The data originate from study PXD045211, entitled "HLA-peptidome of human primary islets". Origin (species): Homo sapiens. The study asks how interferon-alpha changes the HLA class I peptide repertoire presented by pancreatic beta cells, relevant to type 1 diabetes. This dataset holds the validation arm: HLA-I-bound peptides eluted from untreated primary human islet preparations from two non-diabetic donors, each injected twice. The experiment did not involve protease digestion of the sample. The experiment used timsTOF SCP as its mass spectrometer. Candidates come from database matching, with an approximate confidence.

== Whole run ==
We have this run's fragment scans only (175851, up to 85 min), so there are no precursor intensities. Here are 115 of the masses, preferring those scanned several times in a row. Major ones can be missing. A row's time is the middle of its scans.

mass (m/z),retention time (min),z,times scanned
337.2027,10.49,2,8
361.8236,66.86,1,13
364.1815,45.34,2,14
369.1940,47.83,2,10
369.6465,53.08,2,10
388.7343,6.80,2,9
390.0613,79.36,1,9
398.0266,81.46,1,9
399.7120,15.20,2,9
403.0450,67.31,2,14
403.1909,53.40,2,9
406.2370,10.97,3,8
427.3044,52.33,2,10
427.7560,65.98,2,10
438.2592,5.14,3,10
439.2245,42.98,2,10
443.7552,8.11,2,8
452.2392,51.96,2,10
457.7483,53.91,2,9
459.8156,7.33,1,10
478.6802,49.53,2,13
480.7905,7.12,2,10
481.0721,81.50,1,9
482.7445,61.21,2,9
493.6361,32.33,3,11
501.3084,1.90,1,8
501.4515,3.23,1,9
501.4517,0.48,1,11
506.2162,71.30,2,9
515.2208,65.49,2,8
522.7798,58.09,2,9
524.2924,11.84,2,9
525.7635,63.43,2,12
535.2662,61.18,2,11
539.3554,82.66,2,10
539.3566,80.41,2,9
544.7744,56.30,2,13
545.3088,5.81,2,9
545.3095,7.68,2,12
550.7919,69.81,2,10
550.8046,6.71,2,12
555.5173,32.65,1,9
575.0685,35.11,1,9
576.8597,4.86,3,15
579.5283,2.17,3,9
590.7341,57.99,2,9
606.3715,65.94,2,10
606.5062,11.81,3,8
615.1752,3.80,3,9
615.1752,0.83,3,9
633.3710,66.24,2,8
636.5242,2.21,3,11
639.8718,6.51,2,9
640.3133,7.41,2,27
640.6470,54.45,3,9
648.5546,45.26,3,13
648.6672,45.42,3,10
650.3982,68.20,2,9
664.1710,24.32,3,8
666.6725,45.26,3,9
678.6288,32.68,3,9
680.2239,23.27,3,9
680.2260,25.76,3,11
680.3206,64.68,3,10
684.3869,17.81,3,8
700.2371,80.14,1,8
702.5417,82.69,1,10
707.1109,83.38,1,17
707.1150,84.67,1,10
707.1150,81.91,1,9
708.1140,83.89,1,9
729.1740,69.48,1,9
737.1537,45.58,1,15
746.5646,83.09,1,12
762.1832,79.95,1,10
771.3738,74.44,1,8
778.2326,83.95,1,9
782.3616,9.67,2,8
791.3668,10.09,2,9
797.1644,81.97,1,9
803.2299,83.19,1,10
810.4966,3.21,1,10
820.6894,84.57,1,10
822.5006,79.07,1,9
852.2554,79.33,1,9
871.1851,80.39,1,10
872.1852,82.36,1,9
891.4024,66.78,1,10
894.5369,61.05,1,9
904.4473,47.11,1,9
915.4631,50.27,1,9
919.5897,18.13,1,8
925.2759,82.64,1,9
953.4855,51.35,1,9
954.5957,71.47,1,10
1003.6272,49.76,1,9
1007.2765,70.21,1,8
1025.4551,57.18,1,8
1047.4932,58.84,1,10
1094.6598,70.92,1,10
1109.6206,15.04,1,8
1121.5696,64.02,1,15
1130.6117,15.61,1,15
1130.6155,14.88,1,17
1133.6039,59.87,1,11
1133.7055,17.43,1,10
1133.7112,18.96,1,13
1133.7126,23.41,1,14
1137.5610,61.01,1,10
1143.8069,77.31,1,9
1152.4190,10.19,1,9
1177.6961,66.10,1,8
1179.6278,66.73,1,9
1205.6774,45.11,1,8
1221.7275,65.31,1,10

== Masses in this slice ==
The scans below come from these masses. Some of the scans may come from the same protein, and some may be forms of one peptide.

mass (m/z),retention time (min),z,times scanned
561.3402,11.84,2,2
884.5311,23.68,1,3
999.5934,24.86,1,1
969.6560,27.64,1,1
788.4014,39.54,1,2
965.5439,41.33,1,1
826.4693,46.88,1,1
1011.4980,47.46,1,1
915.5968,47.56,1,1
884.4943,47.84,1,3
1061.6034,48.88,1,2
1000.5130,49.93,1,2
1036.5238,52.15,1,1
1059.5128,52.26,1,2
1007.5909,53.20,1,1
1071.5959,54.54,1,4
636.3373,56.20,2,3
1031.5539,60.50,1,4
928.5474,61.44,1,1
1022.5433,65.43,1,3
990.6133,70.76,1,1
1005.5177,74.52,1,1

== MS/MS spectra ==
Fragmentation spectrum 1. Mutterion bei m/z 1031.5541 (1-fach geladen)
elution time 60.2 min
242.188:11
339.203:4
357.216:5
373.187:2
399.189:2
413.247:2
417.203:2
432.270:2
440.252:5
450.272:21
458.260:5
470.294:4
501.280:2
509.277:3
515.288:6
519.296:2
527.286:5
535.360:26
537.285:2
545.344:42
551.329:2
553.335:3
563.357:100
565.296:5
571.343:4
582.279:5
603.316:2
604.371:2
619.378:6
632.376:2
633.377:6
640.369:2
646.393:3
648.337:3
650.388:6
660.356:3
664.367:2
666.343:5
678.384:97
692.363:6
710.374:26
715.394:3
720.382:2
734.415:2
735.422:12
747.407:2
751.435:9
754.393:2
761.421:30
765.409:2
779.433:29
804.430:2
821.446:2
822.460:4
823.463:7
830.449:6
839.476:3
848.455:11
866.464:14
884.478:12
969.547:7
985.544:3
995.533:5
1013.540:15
Call: [-17.0265]-QPLKLDTSF
Confidence: 0.99
Alternative assignments: none found
Protein: Beclin-1 (BECN1, Q14457)
Ion assignments: 582.279 y5; 710.374 y6 +K; 823.463 y7 +L; 450.272 b4; 563.357 b5 +L; 678.384 b6 +D; 779.433 b7 +T; 866.464 b8 +S; 692.363 y6-H2O; 545.344 b5-H2O; 761.421 b7-H2O; 848.455 b8-H2O; 535.360 a5; 650.388 a6; 751.435 a7; 1013.540 p-H2O; 242.188 internal-LK; 357.216 internal-KLD; 417.203 internal-LDTS; 458.260 internal-KLDT; 470.294 internal-LKLD

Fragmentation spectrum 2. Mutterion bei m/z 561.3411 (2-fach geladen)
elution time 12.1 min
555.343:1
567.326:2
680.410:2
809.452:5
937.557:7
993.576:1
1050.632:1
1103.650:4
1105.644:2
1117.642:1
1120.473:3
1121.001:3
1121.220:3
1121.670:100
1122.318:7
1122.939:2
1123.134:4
Call: ALKELYRTK
Confidence: 0.75
Alternative assignments: AIKEIHLQIG (confidence 0.15)
Protein: EH domain-containing protein 2 (EHD2, Q9NZN4), if the peptide is right
Ion assignments (best match): 567.326 y4; 680.410 y5 +L; 809.452 y6 +E; 1050.632 y8 +LK; 1121.670 p

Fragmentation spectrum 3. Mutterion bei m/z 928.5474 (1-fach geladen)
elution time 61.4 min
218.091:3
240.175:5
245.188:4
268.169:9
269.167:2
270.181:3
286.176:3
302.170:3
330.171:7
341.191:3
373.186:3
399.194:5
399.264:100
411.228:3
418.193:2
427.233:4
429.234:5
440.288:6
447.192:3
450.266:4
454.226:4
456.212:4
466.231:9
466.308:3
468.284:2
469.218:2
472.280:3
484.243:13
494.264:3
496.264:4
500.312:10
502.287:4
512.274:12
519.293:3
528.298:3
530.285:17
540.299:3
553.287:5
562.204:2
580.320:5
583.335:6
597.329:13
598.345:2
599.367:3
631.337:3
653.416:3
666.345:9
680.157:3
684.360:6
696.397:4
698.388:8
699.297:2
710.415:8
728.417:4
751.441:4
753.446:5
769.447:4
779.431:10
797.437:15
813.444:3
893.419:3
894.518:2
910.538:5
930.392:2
Call: SIIDTPGIL
Confidence: 0.99
Alternative assignments: none found
Protein: EH domain-containing protein 2 (EHD2, Q9NZN4) (or a close relative)
Ion assignments: 245.188 y2 +IL; 399.264 y4 +PG; 500.312 y5 +T; 728.417 y7 +ID; 429.234 b4; 530.285 b5 +T; 684.360 b7 +PG; 797.437 b8 +I; 597.329 y6-H2O; 710.415 y7-H2O; 411.228 b4-H2O; 512.274 b5-H2O; 666.345 b7-H2O; 779.431 b8-H2O; 502.287 a5; 769.447 a8; 910.538 p-H2O; 268.169 internal-PGI; 330.171 internal-IDT

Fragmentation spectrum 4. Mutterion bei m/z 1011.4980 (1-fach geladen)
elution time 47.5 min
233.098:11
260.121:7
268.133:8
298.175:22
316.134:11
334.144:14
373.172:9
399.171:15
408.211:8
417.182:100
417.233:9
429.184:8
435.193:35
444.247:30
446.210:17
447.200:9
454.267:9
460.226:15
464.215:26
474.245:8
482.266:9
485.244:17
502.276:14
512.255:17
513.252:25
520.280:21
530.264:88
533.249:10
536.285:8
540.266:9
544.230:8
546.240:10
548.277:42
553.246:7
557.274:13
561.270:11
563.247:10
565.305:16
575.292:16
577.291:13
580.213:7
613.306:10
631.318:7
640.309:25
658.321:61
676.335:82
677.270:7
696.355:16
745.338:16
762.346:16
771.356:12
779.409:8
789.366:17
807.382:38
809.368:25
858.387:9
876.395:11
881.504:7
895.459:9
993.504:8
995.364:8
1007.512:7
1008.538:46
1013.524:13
Call: TMTTIQMSV
Confidence: 0.99
Alternative assignments: none found
Protein: Eukaryotic translation initiation factor 4 gamma 1 (EIF4G1, Q04637)
Ion assignments: 464.215 y4; 577.291 y5 +I; 779.409 y7 +TT; 233.098 b2 +TM; 334.144 b3 +T; 435.193 b4 +T; 548.277 b5 +I; 676.335 b6 +Q; 807.382 b7 +M; 446.210 y4-H2O; 447.200 y4-NH3; 762.346 y7-NH3; 417.182 b4-H2O; 530.264 b5-H2O; 658.321 b6-H2O; 789.366 b7-H2O; 876.395 b8-H2O; 520.280 a5; 993.504 p-H2O; 444.247 internal-TTIQ; 460.226 internal-IQMS; 474.245 internal-TIQM

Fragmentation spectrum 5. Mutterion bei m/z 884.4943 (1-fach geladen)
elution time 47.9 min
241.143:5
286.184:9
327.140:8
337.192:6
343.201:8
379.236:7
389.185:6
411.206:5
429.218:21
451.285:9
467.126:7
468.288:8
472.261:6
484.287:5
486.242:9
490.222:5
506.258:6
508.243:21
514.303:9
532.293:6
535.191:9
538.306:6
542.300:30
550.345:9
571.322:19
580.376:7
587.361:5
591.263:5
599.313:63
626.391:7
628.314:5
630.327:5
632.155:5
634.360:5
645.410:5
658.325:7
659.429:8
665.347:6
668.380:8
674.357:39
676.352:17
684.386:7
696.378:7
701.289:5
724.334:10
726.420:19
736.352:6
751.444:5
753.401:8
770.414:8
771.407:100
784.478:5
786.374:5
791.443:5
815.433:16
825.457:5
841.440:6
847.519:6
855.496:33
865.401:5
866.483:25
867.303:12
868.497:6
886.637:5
Call: LPPYAGPGL
Confidence: 0.99
Alternative assignments: none found
Protein: Cbp/p300-interacting transactivator 4 (CITED4, Q96RK1)
Ion assignments: 286.184 y3 +PGL; 343.201 y4 +G; 674.357 y7 +PYA; 771.407 y8 +P; 542.300 b5; 599.313 b6 +G; 696.378 b7 +P; 753.401 b8 +G; 514.303 a5; 571.322 a6; 668.380 a7; 866.483 p-H2O; 389.185 internal-PYAG; 429.218 internal-PPYA; 486.242 internal-PPYAG

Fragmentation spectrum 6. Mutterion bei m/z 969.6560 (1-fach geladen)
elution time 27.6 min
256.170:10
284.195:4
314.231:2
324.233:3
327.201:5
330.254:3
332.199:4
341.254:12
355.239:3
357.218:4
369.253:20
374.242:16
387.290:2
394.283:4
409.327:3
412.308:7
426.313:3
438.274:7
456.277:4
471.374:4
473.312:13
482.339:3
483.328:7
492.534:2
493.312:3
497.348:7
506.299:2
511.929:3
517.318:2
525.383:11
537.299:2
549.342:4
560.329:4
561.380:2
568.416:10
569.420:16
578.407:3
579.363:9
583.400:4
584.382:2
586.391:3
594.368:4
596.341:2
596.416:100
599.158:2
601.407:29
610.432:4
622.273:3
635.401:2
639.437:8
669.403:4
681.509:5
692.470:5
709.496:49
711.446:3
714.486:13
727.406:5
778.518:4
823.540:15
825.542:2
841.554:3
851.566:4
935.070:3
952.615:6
Call: ALAIKVLNK
Confidence: 0.99
Alternative assignments: none found
Protein: Proteasome subunit alpha type-4 (PSMA4, P25789)
Ion assignments: 374.242 y3 +LNK; 473.312 y4 +V; 601.407 y5 +K; 714.486 y6 +I; 256.170 b3 +ALA; 369.253 b4 +I; 497.348 b5 +K; 596.416 b6 +V; 709.496 b7 +L; 823.540 b8 +N; 456.277 y4-NH3; 584.382 y5-NH3; 578.407 b6-H2O; 692.470 b7-NH3; 341.254 a4; 568.416 a6; 681.509 a7; 952.615 p-NH3; 327.201 internal-VLN; 426.313 internal-LAIK

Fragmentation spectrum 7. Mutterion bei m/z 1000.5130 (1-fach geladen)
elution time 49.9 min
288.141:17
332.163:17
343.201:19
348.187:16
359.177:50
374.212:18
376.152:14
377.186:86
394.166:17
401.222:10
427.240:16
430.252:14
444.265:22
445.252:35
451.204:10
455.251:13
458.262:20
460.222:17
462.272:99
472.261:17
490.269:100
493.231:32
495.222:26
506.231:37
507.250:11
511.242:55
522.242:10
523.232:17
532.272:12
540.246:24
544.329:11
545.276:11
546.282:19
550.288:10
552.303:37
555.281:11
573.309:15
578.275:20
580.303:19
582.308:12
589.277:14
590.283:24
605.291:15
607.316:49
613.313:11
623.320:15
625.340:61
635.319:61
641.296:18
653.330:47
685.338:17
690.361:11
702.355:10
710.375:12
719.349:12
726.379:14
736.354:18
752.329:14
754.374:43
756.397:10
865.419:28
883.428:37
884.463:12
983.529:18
Call: FGTAIYTEV
Confidence: 0.99
Alternative assignments: none found
Protein: NEDD4-like E3 ubiquitin-protein ligase WWP1 (WWP1, Q9H0M0)
Ion assignments: 348.187 y3 +TEV; 511.242 y4 +Y; 377.186 b4; 490.269 b5 +I; 653.330 b6 +Y; 754.374 b7 +T; 883.428 b8 +E; 493.231 y4-H2O; 359.177 b4-H2O; 472.261 b5-H2O; 635.319 b6-H2O; 736.354 b7-H2O; 865.419 b8-H2O; 462.272 a5; 625.340 a6; 726.379 a7; 343.201 internal-GTAI; 376.152 internal-YTE-H2O; 394.166 internal-YTE; 507.250 internal-IYTE

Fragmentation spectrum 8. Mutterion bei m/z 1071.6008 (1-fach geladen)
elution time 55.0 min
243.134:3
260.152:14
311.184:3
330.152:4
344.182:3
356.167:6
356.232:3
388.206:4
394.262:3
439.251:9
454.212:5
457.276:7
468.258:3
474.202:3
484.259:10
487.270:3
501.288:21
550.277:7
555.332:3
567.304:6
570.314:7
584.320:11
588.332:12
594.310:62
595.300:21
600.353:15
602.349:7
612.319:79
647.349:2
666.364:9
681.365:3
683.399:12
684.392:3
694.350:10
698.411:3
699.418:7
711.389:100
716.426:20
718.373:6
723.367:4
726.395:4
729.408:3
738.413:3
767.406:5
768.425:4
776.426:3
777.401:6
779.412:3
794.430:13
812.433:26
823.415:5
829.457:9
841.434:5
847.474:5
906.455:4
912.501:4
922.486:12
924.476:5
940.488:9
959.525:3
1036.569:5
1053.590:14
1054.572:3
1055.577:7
Call: [-17.0265]-QLMKQVTQL
Confidence: 0.98
Alternative assignments: none found
Protein: Eukaryotic translation initiation factor 4 gamma 1 (EIF4G1, Q04637)
Ion assignments: 588.332 y5; 716.426 y6 +K; 847.474 y7 +M; 356.167 b3 +[-17.0265]-QLM; 484.259 b4 +K; 612.319 b5 +Q; 711.389 b6 +V; 812.433 b7 +T; 940.488 b8 +Q; 570.314 y5-H2O; 698.411 y6-H2O; 699.418 y6-NH3; 829.457 y7-H2O; 594.310 b5-H2O; 595.300 b5-NH3; 694.350 b6-NH3; 794.430 b7-H2O; 922.486 b8-H2O; 584.320 a5; 683.399 a6; 912.501 a8; 1053.590 p-H2O; 1054.572 p-NH3; 356.232 internal-KQV; 388.206 internal-MKQ; 457.276 internal-KQVT; 487.270 internal-MKQV; 501.288 internal-LMKQ; 684.392 a6+i

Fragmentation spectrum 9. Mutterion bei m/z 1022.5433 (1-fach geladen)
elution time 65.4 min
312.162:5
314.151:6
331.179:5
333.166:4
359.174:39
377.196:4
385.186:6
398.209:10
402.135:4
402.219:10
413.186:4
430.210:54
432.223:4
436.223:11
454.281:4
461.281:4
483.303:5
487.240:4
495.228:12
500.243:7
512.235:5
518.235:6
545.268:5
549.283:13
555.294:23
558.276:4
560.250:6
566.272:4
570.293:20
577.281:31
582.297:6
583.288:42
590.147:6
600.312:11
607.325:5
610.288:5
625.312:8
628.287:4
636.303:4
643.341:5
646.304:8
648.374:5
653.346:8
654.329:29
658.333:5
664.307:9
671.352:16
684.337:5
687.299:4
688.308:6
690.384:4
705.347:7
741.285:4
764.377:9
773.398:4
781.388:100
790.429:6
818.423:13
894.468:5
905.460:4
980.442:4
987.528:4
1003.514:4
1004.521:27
Call: QLPNFAFSV
Confidence: 0.99
Alternative assignments: none found
Protein: Ribosome quality control complex subunit TCF25 (TCF25, Q9BQ70)
Ion assignments: 570.293 y5; 684.337 y6 +N; 781.388 y7 +P; 894.468 y8 +L; 600.312 b5; 671.352 b6 +A; 818.423 b7 +F; 905.460 b8 +S; 436.223 b4-NH3; 582.297 b5-H2O; 583.288 b5-NH3; 653.346 b6-H2O; 654.329 b6-NH3; 790.429 a7; 1004.521 p-H2O; 359.174 internal-PNF; 430.210 internal-PNFA; 577.281 internal-PNFAF; 664.307 internal-PNFAFS

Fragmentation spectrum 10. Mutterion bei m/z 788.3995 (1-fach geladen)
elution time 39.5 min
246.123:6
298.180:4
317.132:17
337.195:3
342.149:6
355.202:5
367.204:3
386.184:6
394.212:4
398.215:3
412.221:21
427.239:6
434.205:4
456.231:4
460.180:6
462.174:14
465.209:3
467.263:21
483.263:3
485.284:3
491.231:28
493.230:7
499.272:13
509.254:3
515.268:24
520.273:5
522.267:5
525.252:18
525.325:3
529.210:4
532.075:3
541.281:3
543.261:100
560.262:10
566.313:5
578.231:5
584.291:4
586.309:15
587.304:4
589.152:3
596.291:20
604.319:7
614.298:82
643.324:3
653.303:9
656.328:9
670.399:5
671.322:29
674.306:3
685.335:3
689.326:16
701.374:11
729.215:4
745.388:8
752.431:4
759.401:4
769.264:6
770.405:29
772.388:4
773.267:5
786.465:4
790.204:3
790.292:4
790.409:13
Call: SPIGGMAGV
Confidence: 0.99
Alternative assignments: none found
Protein: MICAL-like protein 2 (MICALL2, Q8IY33)
Ion assignments: 434.205 y5; 491.231 y6 +G; 604.319 y7 +I; 701.374 y8 +P; 298.180 b3 +SPI; 355.202 b4 +G; 412.221 b5 +G; 543.261 b6 +M; 614.298 b7 +A; 671.322 b8 +G; 337.195 b4-H2O; 394.212 b5-H2O; 525.252 b6-H2O; 596.291 b7-H2O; 653.303 b8-H2O; 515.268 a6; 586.309 a7; 643.324 a8; 770.405 p-H2O; 317.132 internal-GGMA; 456.231 internal-PIGGM; 587.304 a7+i

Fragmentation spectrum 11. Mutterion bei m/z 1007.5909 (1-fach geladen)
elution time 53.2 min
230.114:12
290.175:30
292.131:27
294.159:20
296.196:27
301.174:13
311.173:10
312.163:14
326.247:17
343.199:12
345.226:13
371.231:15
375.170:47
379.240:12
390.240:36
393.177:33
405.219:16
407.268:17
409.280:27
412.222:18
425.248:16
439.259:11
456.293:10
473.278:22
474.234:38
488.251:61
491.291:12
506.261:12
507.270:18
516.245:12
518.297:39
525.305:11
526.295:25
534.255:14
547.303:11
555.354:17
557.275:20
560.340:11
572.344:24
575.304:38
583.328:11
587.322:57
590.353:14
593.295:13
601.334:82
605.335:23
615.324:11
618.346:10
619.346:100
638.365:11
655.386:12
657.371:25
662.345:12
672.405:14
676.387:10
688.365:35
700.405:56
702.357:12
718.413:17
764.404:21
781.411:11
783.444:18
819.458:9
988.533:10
Call: ILYQTVTGL
Confidence: 0.99
Alternative assignments: none found
Protein: Serine/threonine-protein kinase RIO1 (RIOK1, Q9BRS2)
Ion assignments: 290.175 y3 +TGL; 618.346 y6 +QTV; 781.411 y7 +Y; 390.240 b3 +ILY; 518.297 b4 +Q; 619.346 b5 +T; 718.413 b6 +V; 819.458 b7 +T; 371.231 y4-H2O; 601.334 b5-H2O; 700.405 b6-H2O; 375.170 internal-YQT-H2O; 393.177 internal-YQT; 405.219 internal-LYQ; 506.261 internal-LYQT

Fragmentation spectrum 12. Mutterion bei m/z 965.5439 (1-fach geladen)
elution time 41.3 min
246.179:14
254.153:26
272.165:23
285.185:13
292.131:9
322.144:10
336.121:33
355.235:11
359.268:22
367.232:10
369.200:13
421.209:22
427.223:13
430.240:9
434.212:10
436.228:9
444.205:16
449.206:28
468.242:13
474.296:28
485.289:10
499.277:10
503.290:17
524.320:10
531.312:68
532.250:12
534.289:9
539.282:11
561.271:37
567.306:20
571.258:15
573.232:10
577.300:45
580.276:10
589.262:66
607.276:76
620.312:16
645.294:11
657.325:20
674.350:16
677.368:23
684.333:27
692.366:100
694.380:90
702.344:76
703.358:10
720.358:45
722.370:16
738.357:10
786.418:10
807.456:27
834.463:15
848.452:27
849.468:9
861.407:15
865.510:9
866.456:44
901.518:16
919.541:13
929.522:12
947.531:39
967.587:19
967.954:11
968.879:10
Call: GTIYGDLKV
Confidence: 0.99
Alternative assignments: none found
Protein: Alanine--tRNA ligase, cytoplasmic (AARS1, P49588)
Ion assignments: 246.179 y2 +KV; 359.268 y3 +L; 474.296 y4 +D; 531.312 y5 +G; 694.380 y6 +Y; 807.456 y7 +I; 272.165 b3 +GTI; 607.276 b6 +YGD; 720.358 b7 +L; 848.452 b8 +K; 677.368 y6-NH3; 589.262 b6-H2O; 702.344 b7-H2O; 692.366 a7; 947.531 p-H2O; 336.121 internal-YGD; 449.206 internal-IYGD; 703.358 b7-H2O+i; 849.468 b8+i

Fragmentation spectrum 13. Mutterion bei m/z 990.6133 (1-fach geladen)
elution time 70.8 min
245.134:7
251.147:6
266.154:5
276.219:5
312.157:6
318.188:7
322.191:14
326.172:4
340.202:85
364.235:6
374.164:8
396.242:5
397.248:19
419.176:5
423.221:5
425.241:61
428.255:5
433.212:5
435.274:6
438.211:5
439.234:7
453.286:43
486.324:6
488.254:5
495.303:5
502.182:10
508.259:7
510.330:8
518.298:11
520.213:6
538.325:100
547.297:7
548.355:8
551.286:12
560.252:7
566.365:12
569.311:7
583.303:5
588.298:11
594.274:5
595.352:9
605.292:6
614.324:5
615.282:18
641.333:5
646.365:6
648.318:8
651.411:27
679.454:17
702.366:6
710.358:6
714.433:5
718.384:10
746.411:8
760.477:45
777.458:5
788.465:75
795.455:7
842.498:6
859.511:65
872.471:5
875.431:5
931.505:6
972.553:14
Call: [-17.0265]-QTVLLLHAL
Confidence: 0.99
Alternative assignments: none found
Protein: Beclin-1 (BECN1, Q14457)
Ion assignments: 340.202 y3 +HAL; 453.286 y4 +L; 566.365 y5 +L; 679.454 y6 +L; 312.157 b3 +[-17.0265]-QTV; 425.241 b4 +L; 538.325 b5 +L; 651.411 b6 +L; 788.465 b7 +H; 859.511 b8 +A; 322.191 y3-H2O; 435.274 y4-H2O; 397.248 a4; 510.330 a5; 760.477 a7; 251.147 internal-LH; 364.235 internal-LLH

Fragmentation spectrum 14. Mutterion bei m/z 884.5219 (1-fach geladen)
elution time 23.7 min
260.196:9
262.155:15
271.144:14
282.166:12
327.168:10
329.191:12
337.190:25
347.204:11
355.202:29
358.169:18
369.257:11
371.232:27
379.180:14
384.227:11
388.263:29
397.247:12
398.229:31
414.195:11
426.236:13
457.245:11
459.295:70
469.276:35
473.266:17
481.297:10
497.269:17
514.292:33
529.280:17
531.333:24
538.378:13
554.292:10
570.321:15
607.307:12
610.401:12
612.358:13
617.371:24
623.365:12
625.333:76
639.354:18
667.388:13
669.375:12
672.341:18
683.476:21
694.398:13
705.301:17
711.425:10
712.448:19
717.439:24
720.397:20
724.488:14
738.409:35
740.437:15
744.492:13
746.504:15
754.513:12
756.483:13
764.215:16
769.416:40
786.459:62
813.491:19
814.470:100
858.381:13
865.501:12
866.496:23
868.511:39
Call: APVSAAQLK
Confidence: 0.99
Alternative assignments: none found
Protein: APOBEC1 complementation factor (A1CF, Q9NQ94)
Ion assignments: 260.196 y2 +LK; 388.263 y3 +Q; 459.295 y4 +A; 617.371 y6 +SA; 813.491 y8 +PV; 355.202 b4; 426.236 b5 +A; 497.269 b6 +A; 625.333 b7 +Q; 738.409 b8 +L; 337.190 b4-H2O; 607.307 b7-H2O; 720.397 b8-H2O; 469.276 a6; 866.496 p-H2O; 271.144 internal-AAQ; 358.169 internal-SAAQ; 384.227 internal-AAQL; 554.292 internal-PVSAAQ

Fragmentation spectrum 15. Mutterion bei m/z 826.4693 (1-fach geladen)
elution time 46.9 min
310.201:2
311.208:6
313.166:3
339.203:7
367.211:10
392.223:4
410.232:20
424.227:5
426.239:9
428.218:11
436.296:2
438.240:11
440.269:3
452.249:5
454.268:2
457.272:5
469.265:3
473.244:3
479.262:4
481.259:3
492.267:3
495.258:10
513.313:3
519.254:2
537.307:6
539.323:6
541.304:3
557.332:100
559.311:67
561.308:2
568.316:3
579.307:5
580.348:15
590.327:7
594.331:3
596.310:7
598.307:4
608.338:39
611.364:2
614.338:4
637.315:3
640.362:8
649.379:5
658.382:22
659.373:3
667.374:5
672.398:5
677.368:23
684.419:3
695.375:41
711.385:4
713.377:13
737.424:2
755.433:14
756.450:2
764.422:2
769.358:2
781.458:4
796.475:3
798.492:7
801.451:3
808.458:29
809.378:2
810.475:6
Call: APTPAGLSL
Confidence: 0.99
Alternative assignments: none found
Protein: DALR anticodon-binding domain-containing protein 3 (DALRD3, Q5D0E6)
Ion assignments: 557.332 y6; 658.382 y7 +T; 755.433 y8 +P; 438.240 b5; 495.258 b6 +G; 608.338 b7 +L; 695.375 b8 +S; 539.323 y6-H2O; 640.362 y7-H2O; 737.424 y8-H2O; 590.327 b7-H2O; 677.368 b8-H2O; 580.348 a7; 667.374 a8; 808.458 p-H2O; 339.203 internal-PAGL; 424.227 internal-PTPAG; 426.239 internal-PAGLS; 537.307 internal-PTPAGL

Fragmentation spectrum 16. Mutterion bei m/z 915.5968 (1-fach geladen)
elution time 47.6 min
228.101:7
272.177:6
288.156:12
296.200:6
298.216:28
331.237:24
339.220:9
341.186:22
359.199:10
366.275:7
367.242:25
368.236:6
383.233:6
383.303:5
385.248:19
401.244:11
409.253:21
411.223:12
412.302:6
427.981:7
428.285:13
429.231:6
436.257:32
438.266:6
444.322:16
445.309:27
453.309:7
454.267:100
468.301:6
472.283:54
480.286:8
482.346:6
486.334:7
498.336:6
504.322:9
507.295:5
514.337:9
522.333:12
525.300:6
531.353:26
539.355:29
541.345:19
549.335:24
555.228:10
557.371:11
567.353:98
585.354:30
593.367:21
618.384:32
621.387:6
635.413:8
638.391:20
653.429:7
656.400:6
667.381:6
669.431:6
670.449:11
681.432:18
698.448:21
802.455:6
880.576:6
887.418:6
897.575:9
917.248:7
Call: ALLSSILAK
Confidence: 0.99
Alternative assignments: none found
Protein: Ragulator complex protein LAMTOR1 (LAMTOR1, Q6IAA8)
Ion assignments: 331.237 y3 +LAK; 444.322 y4 +I; 531.353 y5 +S; 618.384 y6 +S; 298.216 b3 +ALL; 385.248 b4 +S; 472.283 b5 +S; 585.354 b6 +I; 698.448 b7 +L; 514.337 y5-NH3; 367.242 b4-H2O; 454.267 b5-H2O; 567.353 b6-H2O; 557.371 a6; 670.449 a7; 897.575 p-H2O; 288.156 internal-LSS; 401.244 internal-LLSS

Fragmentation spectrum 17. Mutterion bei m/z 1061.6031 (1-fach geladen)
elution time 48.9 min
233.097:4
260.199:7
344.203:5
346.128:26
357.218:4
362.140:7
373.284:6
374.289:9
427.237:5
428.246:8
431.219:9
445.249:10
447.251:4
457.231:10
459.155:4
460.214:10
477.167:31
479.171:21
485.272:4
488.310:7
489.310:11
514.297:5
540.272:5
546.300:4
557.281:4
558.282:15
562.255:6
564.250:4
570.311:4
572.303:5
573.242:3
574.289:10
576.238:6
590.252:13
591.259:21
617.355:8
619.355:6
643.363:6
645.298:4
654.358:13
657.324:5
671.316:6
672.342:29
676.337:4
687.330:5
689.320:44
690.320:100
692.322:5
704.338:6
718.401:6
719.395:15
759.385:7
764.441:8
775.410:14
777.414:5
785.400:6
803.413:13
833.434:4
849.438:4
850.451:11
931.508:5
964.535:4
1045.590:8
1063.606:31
Call: VLMTEDIKL
Confidence: 0.99
Alternative assignments: none found
Protein: Eukaryotic translation initiation factor 4 gamma 1 (EIF4G1, Q04637)
Ion assignments: 260.199 y2 +KL; 373.284 y3 +I; 488.310 y4 +D; 617.355 y5 +E; 718.401 y6 +T; 849.438 y7 +M; 344.203 b3 +VLM; 445.249 b4 +T; 574.289 b5 +E; 689.320 b6 +D; 427.237 b4-H2O; 671.316 b6-H2O; 546.300 a5

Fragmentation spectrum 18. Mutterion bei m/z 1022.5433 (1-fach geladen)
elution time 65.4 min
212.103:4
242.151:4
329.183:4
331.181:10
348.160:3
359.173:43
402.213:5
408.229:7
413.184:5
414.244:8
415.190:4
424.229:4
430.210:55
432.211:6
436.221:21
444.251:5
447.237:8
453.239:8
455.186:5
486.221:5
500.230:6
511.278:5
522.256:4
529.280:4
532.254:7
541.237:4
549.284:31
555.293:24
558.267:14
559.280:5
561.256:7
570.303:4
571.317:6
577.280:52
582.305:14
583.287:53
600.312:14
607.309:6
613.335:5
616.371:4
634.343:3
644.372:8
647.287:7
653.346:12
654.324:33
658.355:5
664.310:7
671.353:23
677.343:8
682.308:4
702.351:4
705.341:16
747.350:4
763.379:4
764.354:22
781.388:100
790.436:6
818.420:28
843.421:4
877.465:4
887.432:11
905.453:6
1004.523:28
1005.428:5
Same precursor as scan 9 and at about the same time. Recurring here: that scan's b5, b6, b7, b8, y5 and y7.
Call: QLPNFAFSV
Confidence: 0.98
Alternative assignments: none found
Protein: Ribosome quality control complex subunit TCF25 (TCF25, Q9BQ70)
Ion assignments: 570.303 y5; 781.388 y7 +PN; 242.151 b2 +QL; 453.239 b4 +PN; 600.312 b5 +F; 671.353 b6 +A; 818.420 b7 +F; 905.453 b8 +S; 763.379 y7-H2O; 764.354 y7-NH3; 436.221 b4-NH3; 582.305 b5-H2O; 583.287 b5-NH3; 653.346 b6-H2O; 654.324 b6-NH3; 887.432 b8-H2O; 790.436 a7; 877.465 a8; 1004.523 p-H2O; 212.103 internal-PN; 359.173 internal-PNF; 430.210 internal-PNFA; 577.280 internal-PNFAF; 664.310 internal-PNFAFS

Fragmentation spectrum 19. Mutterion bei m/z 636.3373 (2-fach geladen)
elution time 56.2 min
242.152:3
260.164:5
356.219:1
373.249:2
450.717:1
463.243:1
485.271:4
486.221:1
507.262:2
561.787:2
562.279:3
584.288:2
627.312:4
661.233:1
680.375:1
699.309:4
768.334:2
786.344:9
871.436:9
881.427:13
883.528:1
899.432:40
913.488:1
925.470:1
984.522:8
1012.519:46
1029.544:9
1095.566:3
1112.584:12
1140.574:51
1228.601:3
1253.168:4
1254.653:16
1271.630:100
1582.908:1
Call: SPYHVDSLLQL
Confidence: 0.98
Alternative assignments: none found
Protein: Ribosome quality control complex subunit TCF25 (TCF25, Q9BQ70)
Ion assignments: 260.164 y2 +QL; 373.249 y3 +L; 584.288 b5; 699.309 b6 +D; 786.344 b7 +S; 899.432 b8 +L; 1012.519 b9 +L; 1140.574 b10 +Q; 242.152 y2-H2O; 356.219 y3-NH3; 768.334 b7-H2O; 881.427 b8-H2O; 561.787 b10-H2O²⁺; 562.279 b10-NH3²⁺; 871.436 a8; 984.522 a9; 1112.584 a10

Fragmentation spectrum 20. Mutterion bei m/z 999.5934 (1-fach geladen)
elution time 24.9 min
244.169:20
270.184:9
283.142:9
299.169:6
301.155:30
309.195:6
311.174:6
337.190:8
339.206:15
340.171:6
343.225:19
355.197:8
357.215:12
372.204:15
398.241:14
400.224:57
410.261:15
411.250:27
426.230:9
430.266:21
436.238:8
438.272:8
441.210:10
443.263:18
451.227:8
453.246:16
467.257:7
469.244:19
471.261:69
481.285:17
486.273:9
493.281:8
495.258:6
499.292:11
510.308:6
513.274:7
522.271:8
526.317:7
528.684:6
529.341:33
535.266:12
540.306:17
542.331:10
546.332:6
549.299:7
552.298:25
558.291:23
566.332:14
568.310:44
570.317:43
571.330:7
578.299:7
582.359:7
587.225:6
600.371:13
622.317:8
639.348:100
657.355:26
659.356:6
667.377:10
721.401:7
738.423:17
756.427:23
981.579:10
Call: ATQVAVSVPK
Confidence: 0.99
Alternative assignments: none found
Protein: Eukaryotic translation initiation factor 4 gamma 1 (EIF4G1, Q04637)
Ion assignments: 244.169 y2 +PK; 343.225 y3 +V; 430.266 y4 +S; 529.341 y5 +V; 600.371 y6 +A; 301.155 b3 +ATQ; 400.224 b4 +V; 471.261 b5 +A; 570.317 b6 +V; 657.355 b7 +S; 756.427 b8 +V; 582.359 y6-H2O; 453.246 b5-H2O; 552.298 b6-H2O; 639.348 b7-H2O; 738.423 b8-H2O; 443.263 a5; 542.331 a6; 981.579 p-H2O; 270.184 internal-VAV; 299.169 internal-QVA; 357.215 internal-VAVS; 398.241 internal-QVAV; 571.330 b6+i

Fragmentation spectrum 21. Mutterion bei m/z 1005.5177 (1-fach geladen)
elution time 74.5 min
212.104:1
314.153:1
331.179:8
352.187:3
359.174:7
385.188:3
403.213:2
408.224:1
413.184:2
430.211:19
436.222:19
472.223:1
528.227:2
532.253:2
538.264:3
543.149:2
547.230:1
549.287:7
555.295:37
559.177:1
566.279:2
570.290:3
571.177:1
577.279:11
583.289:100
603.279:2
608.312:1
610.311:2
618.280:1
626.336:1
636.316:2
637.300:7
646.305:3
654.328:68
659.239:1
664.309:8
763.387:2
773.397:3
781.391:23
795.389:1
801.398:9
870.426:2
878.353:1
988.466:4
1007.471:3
Relative to scan 9, the neutral mass is about 17.03 Da lighter. Shared peaks include that scan's y5 and y7. Moved by the same mass: scan 9's b5 to 583.289, b6 to 654.328, b7 to 801.398.
Call: [-17.0265]-QLPNFAFSV
Confidence: 0.99
Alternative assignments: none found
Protein: Ribosome quality control complex subunit TCF25 (TCF25, Q9BQ70)
Ion assignments: 352.187 y3 +FSV; 570.290 y5 +FA; 781.391 y7 +PN; 436.222 b4; 583.289 b5 +F; 654.328 b6 +A; 801.398 b7 +F; 763.387 y7-H2O; 636.316 b6-H2O; 637.300 b6-NH3; 870.426 b8-H2O; 408.224 a4; 555.295 a5; 626.336 a6; 773.397 a7; 212.104 internal-PN; 359.174 internal-PNF; 430.211 internal-PNFA; 577.279 internal-PNFAF; 664.309 internal-PNFAFS

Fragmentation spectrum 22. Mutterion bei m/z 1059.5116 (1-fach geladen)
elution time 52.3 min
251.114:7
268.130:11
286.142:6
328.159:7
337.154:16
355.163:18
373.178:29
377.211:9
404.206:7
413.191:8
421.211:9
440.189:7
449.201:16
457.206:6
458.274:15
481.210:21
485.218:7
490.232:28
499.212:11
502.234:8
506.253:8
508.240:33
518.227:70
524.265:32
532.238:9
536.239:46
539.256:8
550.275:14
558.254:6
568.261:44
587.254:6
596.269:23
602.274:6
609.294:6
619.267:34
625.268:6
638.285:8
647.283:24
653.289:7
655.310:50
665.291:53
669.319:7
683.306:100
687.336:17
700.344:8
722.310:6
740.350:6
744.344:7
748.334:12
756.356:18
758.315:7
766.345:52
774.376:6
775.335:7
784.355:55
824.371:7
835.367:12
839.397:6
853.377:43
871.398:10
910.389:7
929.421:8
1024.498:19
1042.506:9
Call: SPTSYFTSGL
Confidence: 0.99
Alternative assignments: none found
Protein: Ribonucleoprotein PTB-binding 1 (RAVER1, Q8IY67)
Ion assignments: 377.211 y4; 524.265 y5 +F; 687.336 y6 +Y; 774.376 y7 +S; 286.142 b3 +SPT; 373.178 b4 +S; 536.239 b5 +Y; 683.306 b6 +F; 784.355 b7 +T; 871.398 b8 +S; 506.253 y5-H2O; 669.319 y6-H2O; 756.356 y7-H2O; 518.227 b5-H2O; 665.291 b6-H2O; 766.345 b7-H2O; 853.377 b8-H2O; 910.389 b9-H2O; 508.240 a5; 655.310 a6; 1042.506 p-NH3; 449.201 internal-PTSY; 596.269 internal-PTSYF

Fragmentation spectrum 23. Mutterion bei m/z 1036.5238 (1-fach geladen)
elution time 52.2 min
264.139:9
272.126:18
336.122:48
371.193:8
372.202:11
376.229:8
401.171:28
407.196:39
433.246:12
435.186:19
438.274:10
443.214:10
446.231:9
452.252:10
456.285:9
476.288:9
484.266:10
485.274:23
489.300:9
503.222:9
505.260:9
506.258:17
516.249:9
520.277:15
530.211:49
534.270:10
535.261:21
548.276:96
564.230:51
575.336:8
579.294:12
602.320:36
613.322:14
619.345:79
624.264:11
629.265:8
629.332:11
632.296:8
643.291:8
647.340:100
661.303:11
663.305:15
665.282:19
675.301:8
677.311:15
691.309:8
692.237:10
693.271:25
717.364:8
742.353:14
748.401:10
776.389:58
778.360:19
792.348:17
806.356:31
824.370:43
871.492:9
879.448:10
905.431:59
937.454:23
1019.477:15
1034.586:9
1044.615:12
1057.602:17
Call: VLYGDVEEL
Confidence: 0.99
Alternative assignments: none found
Protein: Cytoskeleton-associated protein 4 (CKAP4, Q07065)
Ion assignments: 661.303 y6; 824.370 y7 +Y; 937.454 y8 +L; 376.229 b3 +VLY; 433.246 b4 +G; 548.276 b5 +D; 647.340 b6 +V; 776.389 b7 +E; 905.431 b8 +E; 643.291 y6-H2O; 806.356 y7-H2O; 629.332 b6-H2O; 520.277 a5; 619.345 a6; 748.401 a7; 1019.477 p-NH3; 272.126 internal-GDV; 336.122 internal-YGD; 401.171 internal-GDVE; 435.186 internal-YGDV

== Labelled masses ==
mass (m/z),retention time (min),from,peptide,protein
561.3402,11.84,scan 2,ALKELYRTK (uncertain),"EHD2, if the peptide is right"
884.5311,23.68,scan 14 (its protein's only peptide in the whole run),APVSAAQLK,A1CF (rests on one peptide)
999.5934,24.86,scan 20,ATQVAVSVPK,EIF4G1
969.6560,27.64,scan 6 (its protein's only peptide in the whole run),ALAIKVLNK,PSMA4 (rests on one peptide)
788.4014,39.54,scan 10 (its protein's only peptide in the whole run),SPIGGMAGV,MICALL2 (rests on one peptide)
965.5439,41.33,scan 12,GTIYGDLKV,AARS1
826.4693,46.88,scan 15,APTPAGLSL,DALRD3
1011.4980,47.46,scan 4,TMTTIQMSV,EIF4G1
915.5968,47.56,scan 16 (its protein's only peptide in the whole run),ALLSSILAK,LAMTOR1 (rests on one peptide)
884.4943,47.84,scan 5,LPPYAGPGL,CITED4
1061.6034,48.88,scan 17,VLMTEDIKL,EIF4G1
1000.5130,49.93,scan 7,FGTAIYTEV,WWP1
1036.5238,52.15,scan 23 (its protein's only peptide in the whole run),VLYGDVEEL,CKAP4 (rests on one peptide)
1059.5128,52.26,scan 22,SPTSYFTSGL,RAVER1
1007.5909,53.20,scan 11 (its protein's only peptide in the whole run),ILYQTVTGL,RIOK1 (rests on one peptide)
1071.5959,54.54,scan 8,[-17.0265]-QLMKQVTQL,EIF4G1
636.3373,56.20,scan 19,SPYHVDSLLQL,TCF25
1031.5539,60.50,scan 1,[-17.0265]-QPLKLDTSF,BECN1
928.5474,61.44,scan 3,SIIDTPGIL,EHD2 (or a close relative)
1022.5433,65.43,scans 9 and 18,QLPNFAFSV,TCF25
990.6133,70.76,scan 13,[-17.0265]-QTVLLLHAL,BECN1
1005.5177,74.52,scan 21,[-17.0265]-QLPNFAFSV,TCF25

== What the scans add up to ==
- Scans 1 and 13: 2 peptides of Beclin-1 (BECN1, Q14457). These scans cover residues 23-31 and 309-317 of its 450 residues.
- Scans 4, 8, 17 and 20: 4 peptides of Eukaryotic translation initiation factor 4 gamma 1 (EIF4G1, Q04637). These scans cover residues 289-297, 504-513, 719-727 and 778-786 of its 1599 residues.
- Scans 9, 18, 19 and 21: 2 peptides of Ribosome quality control complex subunit TCF25 (TCF25, Q9BQ70). These scans cover residues 282-292 and 414-422 of its 676 residues.